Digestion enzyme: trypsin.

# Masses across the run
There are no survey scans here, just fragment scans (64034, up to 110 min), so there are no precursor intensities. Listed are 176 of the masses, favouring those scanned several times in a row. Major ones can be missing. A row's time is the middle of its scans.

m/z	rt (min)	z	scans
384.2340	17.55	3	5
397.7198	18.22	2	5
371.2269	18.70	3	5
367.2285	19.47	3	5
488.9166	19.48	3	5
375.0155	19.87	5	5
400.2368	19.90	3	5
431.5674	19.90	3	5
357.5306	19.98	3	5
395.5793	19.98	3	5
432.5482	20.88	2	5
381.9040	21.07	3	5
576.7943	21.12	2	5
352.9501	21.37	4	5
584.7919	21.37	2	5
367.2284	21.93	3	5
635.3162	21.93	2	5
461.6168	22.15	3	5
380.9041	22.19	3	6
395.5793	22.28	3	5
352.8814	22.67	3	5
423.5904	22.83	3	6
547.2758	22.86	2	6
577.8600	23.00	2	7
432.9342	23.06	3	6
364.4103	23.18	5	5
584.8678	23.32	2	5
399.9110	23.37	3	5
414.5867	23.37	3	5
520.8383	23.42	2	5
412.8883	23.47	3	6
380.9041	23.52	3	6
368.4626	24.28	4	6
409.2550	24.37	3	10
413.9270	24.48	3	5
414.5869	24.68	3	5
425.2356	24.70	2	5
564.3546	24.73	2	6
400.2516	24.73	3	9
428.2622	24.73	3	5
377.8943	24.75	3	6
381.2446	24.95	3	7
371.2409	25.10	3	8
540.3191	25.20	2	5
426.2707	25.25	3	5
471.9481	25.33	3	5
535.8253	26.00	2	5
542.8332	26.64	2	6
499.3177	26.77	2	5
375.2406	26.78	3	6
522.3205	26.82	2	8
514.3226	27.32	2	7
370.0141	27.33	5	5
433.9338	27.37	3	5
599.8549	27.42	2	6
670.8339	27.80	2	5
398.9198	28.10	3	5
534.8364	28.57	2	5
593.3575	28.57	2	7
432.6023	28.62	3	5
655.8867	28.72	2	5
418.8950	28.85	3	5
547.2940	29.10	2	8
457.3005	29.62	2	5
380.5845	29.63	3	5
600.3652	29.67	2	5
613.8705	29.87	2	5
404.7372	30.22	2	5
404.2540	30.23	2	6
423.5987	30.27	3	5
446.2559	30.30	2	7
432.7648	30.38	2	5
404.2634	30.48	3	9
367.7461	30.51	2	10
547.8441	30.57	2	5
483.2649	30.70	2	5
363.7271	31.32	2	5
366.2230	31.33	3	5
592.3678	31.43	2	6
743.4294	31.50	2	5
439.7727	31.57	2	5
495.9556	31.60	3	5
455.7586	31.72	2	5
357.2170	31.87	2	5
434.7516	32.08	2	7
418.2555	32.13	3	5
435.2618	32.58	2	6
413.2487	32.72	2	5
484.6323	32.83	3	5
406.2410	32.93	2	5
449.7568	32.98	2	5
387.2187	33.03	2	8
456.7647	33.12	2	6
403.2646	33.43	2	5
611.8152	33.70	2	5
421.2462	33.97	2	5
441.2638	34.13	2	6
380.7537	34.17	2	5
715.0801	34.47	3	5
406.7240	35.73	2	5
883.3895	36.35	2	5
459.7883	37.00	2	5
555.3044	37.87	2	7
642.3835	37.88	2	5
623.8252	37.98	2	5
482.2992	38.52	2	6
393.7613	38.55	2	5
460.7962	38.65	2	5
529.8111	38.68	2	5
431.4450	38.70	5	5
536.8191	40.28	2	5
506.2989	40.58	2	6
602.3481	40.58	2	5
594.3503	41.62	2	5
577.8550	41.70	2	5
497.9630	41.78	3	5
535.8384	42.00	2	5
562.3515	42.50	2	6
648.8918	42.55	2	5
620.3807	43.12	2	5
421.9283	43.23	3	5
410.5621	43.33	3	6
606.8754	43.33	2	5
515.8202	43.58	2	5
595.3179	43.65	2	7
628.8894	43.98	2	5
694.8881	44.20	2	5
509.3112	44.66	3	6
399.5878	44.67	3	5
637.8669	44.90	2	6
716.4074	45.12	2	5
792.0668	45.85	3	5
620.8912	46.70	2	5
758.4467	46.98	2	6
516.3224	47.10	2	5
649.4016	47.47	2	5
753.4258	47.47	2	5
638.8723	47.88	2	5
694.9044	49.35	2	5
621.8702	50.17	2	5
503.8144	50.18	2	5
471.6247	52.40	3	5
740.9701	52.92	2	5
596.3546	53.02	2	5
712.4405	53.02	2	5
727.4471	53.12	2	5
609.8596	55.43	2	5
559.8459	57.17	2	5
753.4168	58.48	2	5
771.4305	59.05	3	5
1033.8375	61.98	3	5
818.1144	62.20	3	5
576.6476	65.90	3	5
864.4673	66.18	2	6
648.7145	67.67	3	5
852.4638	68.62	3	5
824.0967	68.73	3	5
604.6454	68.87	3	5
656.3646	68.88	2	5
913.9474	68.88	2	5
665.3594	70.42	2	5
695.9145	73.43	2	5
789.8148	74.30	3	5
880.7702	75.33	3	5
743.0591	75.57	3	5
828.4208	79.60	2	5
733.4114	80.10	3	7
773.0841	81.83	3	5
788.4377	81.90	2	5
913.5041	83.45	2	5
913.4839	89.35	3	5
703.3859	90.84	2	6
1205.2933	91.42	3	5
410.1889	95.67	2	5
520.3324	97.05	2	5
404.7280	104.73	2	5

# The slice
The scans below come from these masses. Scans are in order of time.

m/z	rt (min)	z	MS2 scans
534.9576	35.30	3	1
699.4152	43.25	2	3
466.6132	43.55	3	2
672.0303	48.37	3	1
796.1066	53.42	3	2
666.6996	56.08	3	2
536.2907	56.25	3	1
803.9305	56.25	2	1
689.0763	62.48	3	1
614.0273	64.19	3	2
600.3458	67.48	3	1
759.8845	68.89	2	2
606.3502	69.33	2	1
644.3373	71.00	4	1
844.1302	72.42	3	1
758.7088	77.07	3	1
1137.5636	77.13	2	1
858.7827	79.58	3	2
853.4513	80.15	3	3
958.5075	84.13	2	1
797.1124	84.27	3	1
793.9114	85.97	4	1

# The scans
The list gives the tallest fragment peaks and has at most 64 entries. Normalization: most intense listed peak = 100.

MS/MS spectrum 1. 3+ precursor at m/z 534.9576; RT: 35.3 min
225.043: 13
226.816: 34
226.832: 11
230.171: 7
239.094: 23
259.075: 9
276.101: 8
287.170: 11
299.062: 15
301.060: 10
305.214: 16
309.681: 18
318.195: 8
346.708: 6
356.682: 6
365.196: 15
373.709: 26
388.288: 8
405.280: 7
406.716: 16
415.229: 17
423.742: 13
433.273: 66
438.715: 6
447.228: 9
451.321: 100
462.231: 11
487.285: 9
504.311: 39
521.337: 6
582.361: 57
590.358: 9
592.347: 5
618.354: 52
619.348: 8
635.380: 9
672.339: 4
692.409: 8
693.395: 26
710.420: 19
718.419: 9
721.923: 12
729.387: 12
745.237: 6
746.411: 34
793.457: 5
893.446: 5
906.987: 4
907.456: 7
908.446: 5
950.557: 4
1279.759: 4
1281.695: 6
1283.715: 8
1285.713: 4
Annotation: 451.321 (y1) | 582.361 (y2) | 710.420 (y3) | 433.273 (b1) | 504.311 (b2) | 618.354 (b3) | 746.411 (b4) | 893.446 (b5) | 692.409 (y3-18) | 693.395 (y3-17) | 793.457 (y4-64) | 487.285 (b2-17) | 729.387 (b4-17) | 405.280 (a1) | 590.358 (a3) | 718.419 (a4) | 276.101 (int(QM(+15.99))) | 305.214 (whole tag)
Potential peptides:
1) (+304.21)-QANQM(+15.99)QMK(+304.21) (high)

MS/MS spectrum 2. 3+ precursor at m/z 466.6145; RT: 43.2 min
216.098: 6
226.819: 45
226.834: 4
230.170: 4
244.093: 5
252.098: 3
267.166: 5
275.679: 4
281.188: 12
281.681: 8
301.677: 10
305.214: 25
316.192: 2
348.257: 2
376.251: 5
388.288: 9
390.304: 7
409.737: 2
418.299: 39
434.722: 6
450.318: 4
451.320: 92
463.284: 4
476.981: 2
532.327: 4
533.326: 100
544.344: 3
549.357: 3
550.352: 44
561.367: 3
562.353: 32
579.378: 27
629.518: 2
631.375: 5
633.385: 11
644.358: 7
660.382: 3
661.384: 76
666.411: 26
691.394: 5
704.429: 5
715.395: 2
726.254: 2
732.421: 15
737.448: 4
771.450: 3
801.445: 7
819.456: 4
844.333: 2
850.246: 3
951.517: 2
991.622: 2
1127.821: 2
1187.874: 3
Annotation: 451.320 (y1) | 579.378 (y2) | 666.411 (y3) | 737.448 (y4) | 418.299 (b1) | 533.326 (b2) | 661.384 (b3) | 732.421 (b4) | 819.456 (b5) | 561.367 (y2-18) | 562.353 (y2-17) | 281.681 (y2-17^2) | 644.358 (b3-17) | 715.395 (b4-17) | 801.445 (b5-18) | 390.304 (a1) | 633.385 (a3) | 704.429 (a4) | 216.098 (int(SQ)) | 244.093 (int(DQ)) | 305.214 (whole tag)
Potential peptides:
1) (+304.21)-LDQASQK(+304.21) (high)

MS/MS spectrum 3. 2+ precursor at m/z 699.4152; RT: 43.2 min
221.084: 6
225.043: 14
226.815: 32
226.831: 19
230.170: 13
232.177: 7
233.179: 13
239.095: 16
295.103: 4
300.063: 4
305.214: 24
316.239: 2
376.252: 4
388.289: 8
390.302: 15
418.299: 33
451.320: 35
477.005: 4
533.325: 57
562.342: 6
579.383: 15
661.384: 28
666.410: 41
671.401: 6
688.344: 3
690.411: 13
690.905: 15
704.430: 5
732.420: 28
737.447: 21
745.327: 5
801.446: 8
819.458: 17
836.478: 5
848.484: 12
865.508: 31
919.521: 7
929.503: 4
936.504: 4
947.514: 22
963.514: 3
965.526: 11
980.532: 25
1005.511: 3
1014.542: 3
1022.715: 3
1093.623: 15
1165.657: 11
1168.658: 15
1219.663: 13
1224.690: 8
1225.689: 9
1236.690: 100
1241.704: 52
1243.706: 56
Same neutral mass as scan 2, at another charge and at about the same time. Shared peaks include scan 2's b2, b3, b4, b5, y1, y2, y3 and y4.
Annotation: 451.320 (y1) | 579.383 (y2) | 666.410 (y3) | 737.447 (y4) | 865.508 (y5) | 980.532 (y6) | 418.299 (b1) | 533.325 (b2) | 661.384 (b3) | 732.420 (b4) | 819.458 (b5) | 947.514 (b6) | 848.484 (y5-17) | 963.514 (y6-17) | 801.446 (b5-18) | 929.503 (b6-18) | 390.302 (a1) | 704.430 (a4) | 919.521 (a6) | 690.411 (p-18^2) | 690.905 (p-17^2) | 305.214 (whole tag)
Potential peptides:
1) (+304.21)-LDQASQK(+304.21) (high)

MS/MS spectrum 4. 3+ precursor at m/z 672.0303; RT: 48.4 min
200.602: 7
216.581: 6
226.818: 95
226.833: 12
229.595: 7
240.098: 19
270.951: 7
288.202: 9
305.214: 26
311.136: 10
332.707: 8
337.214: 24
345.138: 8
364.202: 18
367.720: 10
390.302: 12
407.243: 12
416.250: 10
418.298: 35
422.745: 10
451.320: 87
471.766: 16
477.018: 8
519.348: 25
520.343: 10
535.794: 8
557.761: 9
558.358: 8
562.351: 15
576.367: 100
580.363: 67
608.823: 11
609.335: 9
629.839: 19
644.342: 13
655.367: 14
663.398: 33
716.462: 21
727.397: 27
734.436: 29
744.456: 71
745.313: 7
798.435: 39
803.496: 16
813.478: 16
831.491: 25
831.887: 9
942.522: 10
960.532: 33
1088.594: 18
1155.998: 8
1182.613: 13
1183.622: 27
Annotation: 451.320 (y1) | 580.363 (y2) | 727.397 (y3) | 364.202 (y3^2) | 798.435 (y4) | 418.298 (b1) | 519.348 (b2) | 576.367 (b3) | 744.456 (b5) | 831.491 (b6) | 960.532 (b7) | 1088.594 (b8) | 562.351 (y2-18) | 663.398 (y3-64) | 734.436 (y4-64) | 558.358 (b3-18) | 813.478 (b6-18) | 942.522 (b7-18) | 390.302 (a1) | 716.462 (a5) | 803.496 (a6) | 345.138 (int(SEQ)) | 305.214 (whole tag)
Potential peptides:
1) (+304.21)-LTGPASEQQAM(+15.99)EK(+304.21) (high)

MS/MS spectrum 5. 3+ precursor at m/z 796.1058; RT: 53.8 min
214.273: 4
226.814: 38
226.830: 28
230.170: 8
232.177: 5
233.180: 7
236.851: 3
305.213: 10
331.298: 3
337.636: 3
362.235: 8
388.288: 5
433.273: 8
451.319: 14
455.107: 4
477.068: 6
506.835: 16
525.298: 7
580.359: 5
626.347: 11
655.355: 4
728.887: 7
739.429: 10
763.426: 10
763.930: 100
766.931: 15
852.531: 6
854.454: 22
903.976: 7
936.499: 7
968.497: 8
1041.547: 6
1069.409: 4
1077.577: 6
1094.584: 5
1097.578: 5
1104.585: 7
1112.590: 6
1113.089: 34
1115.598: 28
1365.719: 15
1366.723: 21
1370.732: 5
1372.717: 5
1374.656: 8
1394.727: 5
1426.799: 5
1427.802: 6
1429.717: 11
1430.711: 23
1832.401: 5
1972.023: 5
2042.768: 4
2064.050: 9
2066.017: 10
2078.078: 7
Annotation: 451.319 (y1) | 580.359 (y2) | 506.835 (y3^2) | 766.931 (y7^2) | 362.235 (b1) | 525.298 (b2) | 626.347 (b3) | 739.429 (b4) | 854.454 (b5) | 968.497 (b6) | 1374.656 (b9) | 903.976 (b10^2) | 305.213 (whole tag)
Potential peptides:
1) (+304.21)-GYTIN(+0.98)NYQDK(+304.21)EK(+304.21) (high)

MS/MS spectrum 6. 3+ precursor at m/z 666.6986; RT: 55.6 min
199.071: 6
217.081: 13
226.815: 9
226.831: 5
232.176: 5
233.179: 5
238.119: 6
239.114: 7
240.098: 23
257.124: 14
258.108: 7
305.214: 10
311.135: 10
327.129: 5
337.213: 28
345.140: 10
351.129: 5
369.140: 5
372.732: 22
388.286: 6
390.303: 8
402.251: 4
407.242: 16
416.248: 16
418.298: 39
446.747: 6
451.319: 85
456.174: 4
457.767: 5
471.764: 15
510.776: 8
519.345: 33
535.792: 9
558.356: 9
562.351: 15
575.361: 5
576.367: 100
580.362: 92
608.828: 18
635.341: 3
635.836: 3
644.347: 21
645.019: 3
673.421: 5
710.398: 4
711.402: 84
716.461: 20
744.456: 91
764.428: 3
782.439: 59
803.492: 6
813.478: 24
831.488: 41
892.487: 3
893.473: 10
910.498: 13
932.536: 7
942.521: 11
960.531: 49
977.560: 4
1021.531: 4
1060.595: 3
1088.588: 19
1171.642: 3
Relative to scan 4, the neutral mass is about 16.00 Da lighter. Shared peaks include scan 4's b2, b3, b5, b6, b7, b8, y1 and y2. Moved by the same mass: that scan's y3 to 711.402, y4 to 782.439.
Annotation: 451.319 (y1) | 580.362 (y2) | 711.402 (y3) | 782.439 (y4) | 910.498 (y5) | 418.298 (b1) | 519.345 (b2) | 576.367 (b3) | 673.421 (b4) | 744.456 (b5) | 831.488 (b6) | 960.531 (b7) | 1088.588 (b8) | 562.351 (y2-18) | 764.428 (y4-18) | 892.487 (y5-18) | 893.473 (y5-17) | 446.747 (y5-18^2) | 1021.531 (y6-17) | 510.776 (y6-18^2) | 558.356 (b3-18) | 813.478 (b6-18) | 942.521 (b7-18) | 390.303 (a1) | 716.461 (a5) | 803.492 (a6) | 932.536 (a7) | 1060.595 (a8) | 199.071 (int(SE-18)) | 217.081 (int(SE)) | 240.098 (int(EQ-18)) | 257.124 (int(QQ)) | 258.108 (int(EQ)) | 327.129 (int(SEQ-18)) | 345.140 (int(SEQ)) | 305.214 (whole tag)
Potential peptides:
1) (+304.21)-LTGPASEQQAMEK(+304.21) (high)

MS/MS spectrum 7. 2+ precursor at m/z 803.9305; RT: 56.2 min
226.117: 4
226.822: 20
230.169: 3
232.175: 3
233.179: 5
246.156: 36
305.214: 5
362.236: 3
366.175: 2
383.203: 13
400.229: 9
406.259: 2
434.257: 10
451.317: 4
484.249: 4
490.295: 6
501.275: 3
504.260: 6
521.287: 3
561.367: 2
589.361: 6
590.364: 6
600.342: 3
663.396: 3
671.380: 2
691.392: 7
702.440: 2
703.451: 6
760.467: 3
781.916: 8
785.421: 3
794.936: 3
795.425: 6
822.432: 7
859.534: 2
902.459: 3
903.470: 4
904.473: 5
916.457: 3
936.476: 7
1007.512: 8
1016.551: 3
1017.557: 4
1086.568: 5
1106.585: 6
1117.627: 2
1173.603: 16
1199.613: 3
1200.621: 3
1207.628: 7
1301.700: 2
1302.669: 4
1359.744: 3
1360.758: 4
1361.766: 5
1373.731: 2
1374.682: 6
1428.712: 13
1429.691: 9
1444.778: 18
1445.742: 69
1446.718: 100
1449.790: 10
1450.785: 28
Annotation: 400.229 (y3) | 501.275 (y4) | 600.342 (y5) | 671.380 (y6) | 785.421 (y7) | 916.457 (y8) | 1086.568 (y10) | 1173.603 (y11) | 434.257 (b1) | 521.287 (b2) | 691.392 (b4) | 822.432 (b5) | 936.476 (b6) | 1007.512 (b7) | 1106.585 (b8) | 1207.628 (b9) | 383.203 (y3-17) | 484.249 (y4-17) | 406.259 (a1) | 663.396 (a4) | 305.214 (whole tag)
Potential peptides:
1) (+304.21)-ESGLMNAVTPQR (high)

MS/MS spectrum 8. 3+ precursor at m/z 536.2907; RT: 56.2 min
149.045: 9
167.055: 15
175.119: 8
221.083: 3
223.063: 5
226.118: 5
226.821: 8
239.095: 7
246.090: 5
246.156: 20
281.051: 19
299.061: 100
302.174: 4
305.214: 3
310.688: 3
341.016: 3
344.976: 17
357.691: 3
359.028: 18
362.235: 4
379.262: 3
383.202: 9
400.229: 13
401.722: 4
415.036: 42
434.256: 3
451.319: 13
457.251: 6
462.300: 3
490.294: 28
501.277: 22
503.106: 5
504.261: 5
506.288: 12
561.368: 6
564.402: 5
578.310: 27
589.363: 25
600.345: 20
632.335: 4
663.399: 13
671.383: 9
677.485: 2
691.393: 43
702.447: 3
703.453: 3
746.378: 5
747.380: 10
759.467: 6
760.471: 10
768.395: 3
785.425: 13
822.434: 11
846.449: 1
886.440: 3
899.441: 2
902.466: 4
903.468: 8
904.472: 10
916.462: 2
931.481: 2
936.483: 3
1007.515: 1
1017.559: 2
The same neutral mass as scan 7, in a different charge state and at about the same time. Shared peaks include that scan's b6, b7, y3, y4, y5, y6, y7 and y8.
Annotation: 175.119 (y1) | 400.229 (y3) | 501.277 (y4) | 600.345 (y5) | 671.383 (y6) | 785.425 (y7) | 916.462 (y8) | 434.256 (b1) | 578.310 (b3) | 691.393 (b4) | 822.434 (b5) | 936.483 (b6) | 1007.515 (b7) | 383.202 (y3-17) | 768.395 (y7-17) | 899.441 (y8-17) | 663.399 (a4) | 305.214 (whole tag)
Potential peptides:
1) (+304.21)-ESGLMNAVTPQR (high)
Another precursor seems to contribute: (+304.21)-GQVIGVNSAIDAR [z=3] - 246.156 (y2) | 490.294 (b2) | 589.363 (b3) | 632.335 (y6) | 702.447 (b4) | 746.378 (y7) | 759.467 (b5) | 902.466 (y9)

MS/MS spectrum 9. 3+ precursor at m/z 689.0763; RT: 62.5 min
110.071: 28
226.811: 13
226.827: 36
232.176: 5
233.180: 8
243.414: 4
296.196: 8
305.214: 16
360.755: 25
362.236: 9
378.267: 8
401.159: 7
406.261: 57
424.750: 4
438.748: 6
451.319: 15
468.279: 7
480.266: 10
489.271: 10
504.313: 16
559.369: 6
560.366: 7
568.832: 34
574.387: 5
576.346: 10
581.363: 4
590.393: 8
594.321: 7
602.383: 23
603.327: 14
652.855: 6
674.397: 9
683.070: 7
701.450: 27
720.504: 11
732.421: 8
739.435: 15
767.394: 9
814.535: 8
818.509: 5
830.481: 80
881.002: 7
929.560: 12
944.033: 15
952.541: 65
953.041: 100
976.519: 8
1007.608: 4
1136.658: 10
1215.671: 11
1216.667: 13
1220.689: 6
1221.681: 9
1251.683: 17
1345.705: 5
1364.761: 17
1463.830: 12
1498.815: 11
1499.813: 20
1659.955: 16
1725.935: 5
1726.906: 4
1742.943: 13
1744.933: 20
Annotation: 720.504 (y3) | 360.755 (y3^2) | 1007.608 (y6) | 504.313 (y6^2) | 1136.658 (y7) | 568.832 (y7^2) | 1251.683 (y8) | 1364.761 (y9) | 1463.830 (y10) | 732.421 (y10^2) | 1659.955 (y12) | 830.481 (y12^2) | 406.261 (b1) | 602.383 (b3) | 701.450 (b4) | 814.535 (b5) | 929.560 (b6) | 1345.705 (b10) | 590.393 (y2-17) | 818.509 (y4-17) | 378.267 (a1) | 574.387 (a3) | 683.070 (p-18^3) | 296.196 (int(PVV)) | 305.214 (whole tag)
Potential peptides:
1) (+304.21)-TPVVIDETADIK(+304.21)R (high)

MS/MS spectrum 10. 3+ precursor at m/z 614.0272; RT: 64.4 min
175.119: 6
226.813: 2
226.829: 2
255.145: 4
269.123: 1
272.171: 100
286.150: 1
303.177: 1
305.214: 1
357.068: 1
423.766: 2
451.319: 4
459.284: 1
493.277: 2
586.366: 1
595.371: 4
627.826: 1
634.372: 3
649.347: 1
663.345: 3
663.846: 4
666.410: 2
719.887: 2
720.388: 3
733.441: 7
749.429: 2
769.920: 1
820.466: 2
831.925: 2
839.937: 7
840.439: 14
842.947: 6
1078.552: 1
Annotation: 451.319 (y1) | 595.371 (y3) | 666.410 (y4) | 634.372 (b3) | 733.441 (b4) | 305.214 (whole tag)
Potential peptides:
1) (+304.21)-TDLVIAGEAAGSK(+304.21) (fairly high)
Another precursor seems to contribute: (+304.21)-GMIREEAYALVQR [z=3] - 175.119 (y1) | 303.177 (y2) | 493.277 (b2) | 586.366 (y5) | 749.429 (y6) | 820.466 (y7) | 1078.552 (y9)

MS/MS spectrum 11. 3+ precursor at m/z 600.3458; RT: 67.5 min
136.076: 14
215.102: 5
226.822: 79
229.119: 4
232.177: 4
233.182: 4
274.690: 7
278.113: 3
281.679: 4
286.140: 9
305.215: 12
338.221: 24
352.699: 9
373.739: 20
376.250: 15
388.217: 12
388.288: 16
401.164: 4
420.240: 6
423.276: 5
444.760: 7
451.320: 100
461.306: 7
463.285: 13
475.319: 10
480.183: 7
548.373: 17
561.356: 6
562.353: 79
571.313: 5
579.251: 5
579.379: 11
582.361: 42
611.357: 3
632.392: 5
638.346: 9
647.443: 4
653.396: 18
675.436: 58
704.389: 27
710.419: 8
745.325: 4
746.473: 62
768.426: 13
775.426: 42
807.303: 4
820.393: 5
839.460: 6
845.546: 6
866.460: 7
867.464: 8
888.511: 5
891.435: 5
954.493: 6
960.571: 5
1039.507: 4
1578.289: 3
Annotation: 451.320 (y1) | 582.361 (y2) | 653.396 (y3) | 768.426 (y4) | 839.460 (y5) | 420.240 (y5^2) | 954.493 (y6) | 463.285 (b2) | 562.353 (b3) | 675.436 (b4) | 746.473 (b5) | 845.546 (b6) | 960.571 (b7) | 647.443 (a4) | 215.102 (int(VD)) | 286.140 (int(AVD)) | 401.164 (int(VDAN(+0.98))) | 305.215 (whole tag)
Potential peptides:
1) (+304.21)-GTVIAVDAN(+0.98)AMK(+304.21) (high)

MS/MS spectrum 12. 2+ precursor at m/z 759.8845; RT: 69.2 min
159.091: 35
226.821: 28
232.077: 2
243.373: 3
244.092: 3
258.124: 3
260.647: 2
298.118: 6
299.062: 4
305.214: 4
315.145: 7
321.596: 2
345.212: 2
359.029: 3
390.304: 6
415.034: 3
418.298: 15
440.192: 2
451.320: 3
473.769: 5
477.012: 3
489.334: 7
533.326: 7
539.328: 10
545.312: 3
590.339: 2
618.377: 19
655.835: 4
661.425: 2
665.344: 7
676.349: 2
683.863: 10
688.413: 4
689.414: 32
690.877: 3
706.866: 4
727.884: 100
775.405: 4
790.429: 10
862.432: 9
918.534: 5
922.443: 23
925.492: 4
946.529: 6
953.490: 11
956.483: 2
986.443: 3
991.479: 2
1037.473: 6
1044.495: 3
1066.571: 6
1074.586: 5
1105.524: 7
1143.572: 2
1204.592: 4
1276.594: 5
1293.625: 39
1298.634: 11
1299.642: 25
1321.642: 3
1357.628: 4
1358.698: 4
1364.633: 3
Annotation: 986.443 (y8) | 418.298 (b1) | 533.326 (b2) | 590.339 (b3) | 790.429 (b5) | 953.490 (b6) | 1066.571 (b7) | 665.344 (y5-64) | 922.443 (y8-64) | 1037.473 (y9-64) | 390.304 (a1) | 925.492 (a6) | 727.884 (p-64^2) | 305.214 (whole tag)
Potential peptides:
1) (+304.21)-LDGAEYLMM(+15.99)R (low)
2) (+304.21)-LDGAEYLM(+15.99)MR (low)
Localization is not certain.

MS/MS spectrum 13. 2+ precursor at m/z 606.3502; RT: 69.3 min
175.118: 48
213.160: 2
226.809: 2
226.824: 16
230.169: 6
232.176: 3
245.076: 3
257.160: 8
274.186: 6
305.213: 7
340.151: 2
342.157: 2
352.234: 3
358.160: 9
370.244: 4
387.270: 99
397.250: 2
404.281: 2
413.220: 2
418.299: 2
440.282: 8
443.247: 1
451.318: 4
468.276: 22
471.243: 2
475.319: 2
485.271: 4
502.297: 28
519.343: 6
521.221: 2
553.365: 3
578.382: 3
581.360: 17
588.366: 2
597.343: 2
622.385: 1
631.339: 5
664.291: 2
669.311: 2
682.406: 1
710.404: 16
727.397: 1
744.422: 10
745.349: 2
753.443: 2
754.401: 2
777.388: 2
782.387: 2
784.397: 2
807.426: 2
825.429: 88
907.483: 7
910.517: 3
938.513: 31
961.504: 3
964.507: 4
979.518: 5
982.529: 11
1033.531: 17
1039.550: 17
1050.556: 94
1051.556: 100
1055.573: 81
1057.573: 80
Annotation: 175.118 (y1) | 274.186 (y2) | 387.270 (y3) | 502.297 (y4) | 631.339 (y5) | 744.422 (y6) | 468.276 (b1) | 581.360 (b2) | 710.404 (b3) | 825.429 (b4) | 938.513 (b5) | 257.160 (y2-17) | 370.244 (y3-17) | 485.271 (y4-17) | 727.397 (y6-17) | 807.426 (b4-18) | 440.282 (a1) | 553.365 (a2) | 682.406 (a3) | 910.517 (a5) | 597.343 (p-18^2) | 213.160 (int(LV)) | 245.076 (int(ED)) | 340.151 (int(IED-18)) | 358.160 (int(IED)) | 471.243 (int(IEDL)) | 305.213 (whole tag)
Potential peptides:
1) (+304.21)-YIEDLVR (high)

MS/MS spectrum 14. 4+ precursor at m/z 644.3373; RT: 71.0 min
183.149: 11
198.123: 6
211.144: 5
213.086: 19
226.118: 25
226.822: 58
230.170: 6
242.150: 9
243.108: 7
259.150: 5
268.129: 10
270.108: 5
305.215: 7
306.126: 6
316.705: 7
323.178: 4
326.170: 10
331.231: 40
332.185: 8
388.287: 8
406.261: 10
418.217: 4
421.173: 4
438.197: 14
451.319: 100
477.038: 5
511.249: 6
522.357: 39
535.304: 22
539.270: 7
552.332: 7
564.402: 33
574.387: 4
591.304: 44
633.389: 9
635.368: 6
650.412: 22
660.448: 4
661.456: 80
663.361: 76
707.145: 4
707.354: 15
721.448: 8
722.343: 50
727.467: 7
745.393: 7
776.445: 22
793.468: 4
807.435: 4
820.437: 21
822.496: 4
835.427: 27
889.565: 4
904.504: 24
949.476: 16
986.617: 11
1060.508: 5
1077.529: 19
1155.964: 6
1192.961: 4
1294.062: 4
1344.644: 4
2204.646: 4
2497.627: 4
Annotation: 451.319 (y1) | 522.357 (y2) | 650.412 (y3) | 721.448 (y4) | 822.496 (y5) | 406.261 (b1) | 535.304 (b2) | 663.361 (b3) | 776.445 (b4) | 904.504 (b5) | 633.389 (y3-17) | 635.368 (a3) | 305.215 (whole tag)
Potential peptides:
1) (+304.21)-TEQLQLDTAM(+15.99)WDTAQAK(+304.21) (high)
Another precursor seems to contribute: (+304.21)-NGDMLNQPSTPQPDIPLK(+304.21) [z=4] - 564.402 (y2) | 591.304 (b3) | 661.456 (y3) | 722.343 (b4) | 835.427 (b5) | 889.565 (y5) | 949.476 (b6) | 986.617 (y6) | 1077.529 (b7)

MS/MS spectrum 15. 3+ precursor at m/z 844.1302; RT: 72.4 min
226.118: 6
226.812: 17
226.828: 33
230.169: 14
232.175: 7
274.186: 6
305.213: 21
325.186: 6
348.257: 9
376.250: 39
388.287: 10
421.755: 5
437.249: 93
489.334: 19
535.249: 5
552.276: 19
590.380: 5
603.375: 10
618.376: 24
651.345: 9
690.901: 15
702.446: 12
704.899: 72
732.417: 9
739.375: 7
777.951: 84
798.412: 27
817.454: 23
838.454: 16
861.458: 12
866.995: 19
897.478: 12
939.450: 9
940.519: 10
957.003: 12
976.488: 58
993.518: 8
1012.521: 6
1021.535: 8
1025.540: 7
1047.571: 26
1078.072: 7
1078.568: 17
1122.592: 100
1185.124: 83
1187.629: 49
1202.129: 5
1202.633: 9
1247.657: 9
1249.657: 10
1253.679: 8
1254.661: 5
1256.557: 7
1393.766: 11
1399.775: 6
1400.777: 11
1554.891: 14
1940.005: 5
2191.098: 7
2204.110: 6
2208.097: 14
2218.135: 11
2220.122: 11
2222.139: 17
Annotation: 274.186 (y2) | 437.249 (y3) | 552.276 (y4) | 651.345 (y5) | 798.412 (y6) | 897.478 (y7) | 1025.540 (y8) | 1122.592 (y9) | 1554.891 (y10) | 777.951 (y10^2) | 957.003 (y13^2) | 1021.535 (y14^2) | 1078.072 (y15^2) | 376.250 (b1) | 489.334 (b2) | 618.376 (b3) | 732.417 (b4) | 861.458 (b5) | 976.488 (b6) | 704.899 (b7^2) | 817.454 (b9^2) | 866.995 (b10^2) | 940.519 (b11^2) | 1047.571 (b13^2) | 535.249 (y4-17) | 1012.521 (y14-18^2) | 348.257 (a1) | 590.380 (a3) | 838.454 (p-17^3) | 226.118 (int(PQ)) | 325.186 (int(PQV)) | 305.213 (whole tag) | 1078.568 (y15^2 M+1)
Potential peptides:
1) (+304.21)-ALENEDK(+304.21)PQVFVDYVR (high)

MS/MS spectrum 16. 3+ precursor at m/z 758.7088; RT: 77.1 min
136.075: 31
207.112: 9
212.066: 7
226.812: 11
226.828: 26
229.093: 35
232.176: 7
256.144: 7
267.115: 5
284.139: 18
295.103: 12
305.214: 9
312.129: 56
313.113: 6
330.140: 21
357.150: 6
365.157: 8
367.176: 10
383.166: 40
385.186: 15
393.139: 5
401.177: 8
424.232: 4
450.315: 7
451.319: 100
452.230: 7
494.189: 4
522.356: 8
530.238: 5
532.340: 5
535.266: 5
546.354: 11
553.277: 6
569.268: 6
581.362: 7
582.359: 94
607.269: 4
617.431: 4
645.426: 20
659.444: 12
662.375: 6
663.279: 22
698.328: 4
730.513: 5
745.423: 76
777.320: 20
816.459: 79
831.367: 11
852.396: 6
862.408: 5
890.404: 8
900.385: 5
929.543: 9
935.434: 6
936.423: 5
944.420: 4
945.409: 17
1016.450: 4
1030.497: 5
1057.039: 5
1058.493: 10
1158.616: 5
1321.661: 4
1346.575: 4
Annotation: 451.319 (y1) | 582.359 (y2) | 745.423 (y3) | 816.459 (y4) | 929.543 (y5) | 1158.616 (y7) | 229.093 (b2) | 330.140 (b3) | 401.177 (b4) | 569.268 (b6) | 852.396 (b8) | 212.066 (b2-17) | 312.129 (b3-18) | 313.113 (b3-17) | 383.166 (b4-18) | 935.434 (b9-18) | 936.423 (b9-17) | 256.144 (int(PW-28)) | 284.139 (int(PW)) | 367.176 (int(PWT-18)) | 385.186 (int(PWT)) | 393.139 (int(YDN)) | 452.230 (int(PAPW)) | 494.189 (int(TYDN)) | 553.277 (int(PAPWT)) | 663.279 (int(PWTYD)) | 777.320 (int(PWTYDN)) | 136.075 (immonium Y) | 305.214 (whole tag)
Potential peptides:
1) NNTAPAPWTYDNIAYMK(+304.21) (high)

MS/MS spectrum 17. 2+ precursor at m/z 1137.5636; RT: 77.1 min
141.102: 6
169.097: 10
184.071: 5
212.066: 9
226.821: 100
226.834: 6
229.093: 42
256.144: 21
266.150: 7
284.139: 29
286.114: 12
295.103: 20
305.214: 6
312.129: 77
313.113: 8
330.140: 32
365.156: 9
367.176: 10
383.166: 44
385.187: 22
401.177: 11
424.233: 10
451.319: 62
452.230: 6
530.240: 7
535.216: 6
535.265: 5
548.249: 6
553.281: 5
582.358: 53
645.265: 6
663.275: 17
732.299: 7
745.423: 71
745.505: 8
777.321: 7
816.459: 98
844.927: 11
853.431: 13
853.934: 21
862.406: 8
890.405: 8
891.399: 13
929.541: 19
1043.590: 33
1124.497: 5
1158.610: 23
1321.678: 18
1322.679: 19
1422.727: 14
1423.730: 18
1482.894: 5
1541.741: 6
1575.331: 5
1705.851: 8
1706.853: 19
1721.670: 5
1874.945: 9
The same neutral mass as scan 16, in a different charge state and at about the same time. Shared peaks include scan 16's b3, b4, y1, y2, y3, y4, y5 and y7.
Annotation: 451.319 (y1) | 582.358 (y2) | 745.423 (y3) | 816.459 (y4) | 929.541 (y5) | 1043.590 (y6) | 1158.610 (y7) | 1321.678 (y8) | 1422.727 (y9) | 1705.851 (y11) | 853.431 (y11^2) | 229.093 (b2) | 330.140 (b3) | 401.177 (b4) | 212.066 (b2-17) | 312.129 (b3-18) | 313.113 (b3-17) | 383.166 (b4-18) | 141.102 (int(AP-28)) | 169.097 (int(AP)) | 256.144 (int(PW-28)) | 266.150 (int(PAP)) | 284.139 (int(PW)) | 367.176 (int(PWT-18)) | 385.187 (int(PWT)) | 452.230 (int(PAPW)) | 548.249 (int(PWTY)) | 663.275 (int(PWTYD)) | 777.321 (int(PWTYDN)) | 305.214 (whole tag) | 853.934 (y11^2 M+1) | 1322.679 (y8 M+1) | 1423.730 (y9 M+1)
Potential peptides:
1) NNTAPAPWTYDNIAYMK(+304.21) (high)

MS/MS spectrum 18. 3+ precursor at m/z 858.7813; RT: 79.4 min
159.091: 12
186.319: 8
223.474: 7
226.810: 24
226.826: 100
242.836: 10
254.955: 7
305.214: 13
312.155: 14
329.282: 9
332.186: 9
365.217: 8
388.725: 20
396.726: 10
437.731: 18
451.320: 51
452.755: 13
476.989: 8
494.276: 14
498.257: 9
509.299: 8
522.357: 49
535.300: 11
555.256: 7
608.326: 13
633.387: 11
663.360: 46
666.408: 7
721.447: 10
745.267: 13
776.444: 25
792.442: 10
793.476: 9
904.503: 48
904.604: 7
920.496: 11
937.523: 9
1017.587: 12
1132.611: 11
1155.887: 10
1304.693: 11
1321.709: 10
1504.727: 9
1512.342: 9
The same neutral mass as scan 14, in a different charge state, but 8 min later. The peaks in common include that scan's b2, b3, b4, b5, y1, y2 and y4.
Annotation: 451.320 (y1) | 522.357 (y2) | 721.447 (y4) | 937.523 (y6) | 535.300 (b2) | 663.360 (b3) | 776.444 (b4) | 904.503 (b5) | 1017.587 (b6) | 1132.611 (b7) | 1304.693 (b9) | 633.387 (y3-17) | 920.496 (y6-17) | 159.091 (immonium W) | 305.214 (whole tag)
Potential peptides:
1) (+304.21)-TEQLQLDTAM(+15.99)WDTAQAK(+304.21) (high)

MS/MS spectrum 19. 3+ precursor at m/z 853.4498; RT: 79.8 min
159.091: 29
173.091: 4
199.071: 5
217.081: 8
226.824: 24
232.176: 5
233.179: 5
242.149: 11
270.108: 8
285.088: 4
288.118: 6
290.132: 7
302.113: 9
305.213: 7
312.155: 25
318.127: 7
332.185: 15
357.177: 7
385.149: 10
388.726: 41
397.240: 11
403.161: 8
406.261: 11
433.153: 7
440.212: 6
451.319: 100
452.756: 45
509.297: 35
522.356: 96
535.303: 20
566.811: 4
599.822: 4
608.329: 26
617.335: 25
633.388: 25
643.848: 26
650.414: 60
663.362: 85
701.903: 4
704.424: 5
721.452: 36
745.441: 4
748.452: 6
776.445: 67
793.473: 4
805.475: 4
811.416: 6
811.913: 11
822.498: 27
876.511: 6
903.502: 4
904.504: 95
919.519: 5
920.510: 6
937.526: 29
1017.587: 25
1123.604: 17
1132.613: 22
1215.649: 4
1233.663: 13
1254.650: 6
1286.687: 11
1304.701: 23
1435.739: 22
Compared with scan 14, the neutral mass is about 15.99 Da lighter. Shared peaks include that scan's b3, b4, b5, y1, y2, y3, y4 and y5.
Annotation: 451.319 (y1) | 522.356 (y2) | 650.414 (y3) | 721.452 (y4) | 822.498 (y5) | 937.526 (y6) | 1123.604 (y7) | 1254.650 (y8) | 406.261 (b1) | 535.303 (b2) | 663.362 (b3) | 776.445 (b4) | 904.504 (b5) | 1017.587 (b6) | 1132.613 (b7) | 1233.663 (b8) | 1304.701 (b9) | 1435.739 (b10) | 633.388 (y3-17) | 704.424 (y4-17) | 805.475 (y5-17) | 919.519 (y6-18) | 1215.649 (b8-18) | 1286.687 (b9-18) | 748.452 (a4) | 876.511 (a5) | 173.091 (int(TA)) | 199.071 (int(DT-18)) | 217.081 (int(DT)) | 242.149 (int(QL)) | 270.108 (int(DTA-18)) | 288.118 (int(DTA)) | 290.132 (int(MW-28)) | 302.113 (int(WD)) | 318.127 (int(MW)) | 357.177 (int(QLD)) | 385.149 (int(WDT-18)) | 403.161 (int(WDT)) | 433.153 (int(MWD)) | 159.091 (immonium W) | 305.213 (whole tag)
Potential peptides:
1) (+304.21)-TEQLQLDTAMWDTAQAK(+304.21) (high)

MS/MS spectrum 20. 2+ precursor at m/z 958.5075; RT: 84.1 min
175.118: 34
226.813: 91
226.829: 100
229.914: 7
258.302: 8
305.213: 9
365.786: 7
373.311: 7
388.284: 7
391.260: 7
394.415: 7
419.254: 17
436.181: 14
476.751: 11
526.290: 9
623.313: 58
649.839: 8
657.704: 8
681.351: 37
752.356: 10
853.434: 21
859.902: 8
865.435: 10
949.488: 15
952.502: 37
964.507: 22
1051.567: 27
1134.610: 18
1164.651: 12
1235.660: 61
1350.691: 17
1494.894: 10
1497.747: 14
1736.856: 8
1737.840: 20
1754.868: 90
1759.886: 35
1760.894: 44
Annotation: 175.118 (y1) | 623.313 (y5) | 752.356 (y6) | 865.435 (y7) | 964.507 (y8) | 1134.610 (y10) | 1235.660 (y11) | 1350.691 (y12) | 1497.747 (y13) | 419.254 (b1) | 681.351 (b3) | 853.434 (b5) | 952.502 (b6) | 1051.567 (b7) | 1164.651 (b8) | 436.181 (y3-17) | 391.260 (a1) | 949.488 (p-18^2) | 305.213 (whole tag)
Potential peptides:
1) (+304.21)-NFDTAVVLEGIYDR (high)

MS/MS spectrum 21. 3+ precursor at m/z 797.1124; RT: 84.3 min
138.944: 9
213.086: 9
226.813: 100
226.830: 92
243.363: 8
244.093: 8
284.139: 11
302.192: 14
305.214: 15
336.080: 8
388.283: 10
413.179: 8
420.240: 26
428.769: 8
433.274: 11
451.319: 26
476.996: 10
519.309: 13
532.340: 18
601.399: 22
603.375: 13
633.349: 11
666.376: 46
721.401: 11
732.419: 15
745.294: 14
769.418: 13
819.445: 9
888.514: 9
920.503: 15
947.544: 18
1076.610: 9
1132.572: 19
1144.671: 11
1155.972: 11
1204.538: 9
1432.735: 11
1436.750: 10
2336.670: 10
Annotation: 1144.671 (y7) | 433.274 (b1) | 532.340 (b2) | 603.375 (b3) | 732.419 (b4) | 819.445 (b5) | 920.503 (b6) | 1132.572 (b8) | 305.214 (whole tag)
Potential peptides:
1) (+304.21)-QVAESTPDIPK(+304.21)APWEI (high)

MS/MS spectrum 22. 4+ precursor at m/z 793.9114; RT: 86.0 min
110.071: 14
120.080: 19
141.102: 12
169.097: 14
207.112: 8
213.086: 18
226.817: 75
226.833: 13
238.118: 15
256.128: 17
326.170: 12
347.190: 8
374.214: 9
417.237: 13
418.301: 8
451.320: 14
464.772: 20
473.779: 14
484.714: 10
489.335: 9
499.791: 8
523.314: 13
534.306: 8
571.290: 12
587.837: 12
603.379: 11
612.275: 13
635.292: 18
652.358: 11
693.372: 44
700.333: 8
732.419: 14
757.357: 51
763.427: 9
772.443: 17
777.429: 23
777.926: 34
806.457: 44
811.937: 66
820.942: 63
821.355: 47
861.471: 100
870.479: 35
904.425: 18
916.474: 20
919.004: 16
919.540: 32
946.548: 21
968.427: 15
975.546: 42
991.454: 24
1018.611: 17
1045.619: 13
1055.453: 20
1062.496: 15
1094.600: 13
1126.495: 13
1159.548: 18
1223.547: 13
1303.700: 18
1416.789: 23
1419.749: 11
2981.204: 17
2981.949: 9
Annotation: 374.214 (y3) | 635.292 (y5) | 821.355 (y7) | 968.427 (y8) | 484.714 (y8^2) | 1055.453 (y9) | 1126.495 (y10) | 1223.547 (y11) | 612.275 (y11^2) | 418.301 (b1) | 489.335 (b2) | 603.379 (b3) | 732.419 (b4) | 946.548 (b6) | 1045.619 (b7) | 1303.700 (b9) | 1416.789 (b10) | 777.429 (b11^2) | 820.942 (b12^2) | 870.479 (b13^2) | 919.004 (b14^2) | 975.546 (b15^2) | 571.290 (y5-64) | 700.333 (y6-64) | 757.357 (y7-64) | 904.425 (y8-64) | 991.454 (y9-64) | 1062.496 (y10-64) | 1159.548 (y11-64) | 811.937 (b12-18^2) | 861.471 (b13-18^2) | 1094.600 (b18-17^2) | 141.102 (int(PA-28)) | 169.097 (int(PA)) | 238.118 (int(PAS-18)) | 256.128 (int(PAS)) | 110.071 (immonium H) | 120.080 (immonium F) | 777.926 (b11^2 M+1)
Potential peptides:
1) (+304.21)-LANETLVEELHSVPLPASFGENM(+15.99)QAR (high)

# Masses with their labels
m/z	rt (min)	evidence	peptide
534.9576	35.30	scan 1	(+304.21)-QANQM(+15.99)QMK(+304.21)
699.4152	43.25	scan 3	(+304.21)-LDQASQK(+304.21)
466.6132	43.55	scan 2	(+304.21)-LDQASQK(+304.21)
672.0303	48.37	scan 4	(+304.21)-LTGPASEQQAM(+15.99)EK(+304.21)
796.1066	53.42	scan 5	(+304.21)-GYTIN(+0.98)NYQDK(+304.21)EK(+304.21)
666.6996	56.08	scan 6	(+304.21)-LTGPASEQQAMEK(+304.21)
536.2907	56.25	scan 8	(+304.21)-ESGLMNAVTPQR
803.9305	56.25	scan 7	(+304.21)-ESGLMNAVTPQR
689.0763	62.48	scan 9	(+304.21)-TPVVIDETADIK(+304.21)R
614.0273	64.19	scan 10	(+304.21)-TDLVIAGEAAGSK(+304.21)
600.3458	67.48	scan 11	(+304.21)-GTVIAVDAN(+0.98)AMK(+304.21)
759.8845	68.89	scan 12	(+304.21)-LDGAEYLMM(+15.99)R (site uncertain)
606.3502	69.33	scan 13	(+304.21)-YIEDLVR
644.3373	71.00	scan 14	(+304.21)-TEQLQLDTAM(+15.99)WDTAQAK(+304.21)
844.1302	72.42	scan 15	(+304.21)-ALENEDK(+304.21)PQVFVDYVR
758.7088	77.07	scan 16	NNTAPAPWTYDNIAYMK(+304.21)
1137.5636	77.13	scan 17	NNTAPAPWTYDNIAYMK(+304.21)
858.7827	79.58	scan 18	(+304.21)-TEQLQLDTAM(+15.99)WDTAQAK(+304.21)
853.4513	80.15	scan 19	(+304.21)-TEQLQLDTAMWDTAQAK(+304.21)
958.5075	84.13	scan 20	(+304.21)-NFDTAVVLEGIYDR
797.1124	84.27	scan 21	(+304.21)-QVAESTPDIPK(+304.21)APWEI
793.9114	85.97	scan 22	(+304.21)-LANETLVEELHSVPLPASFGENM(+15.99)QAR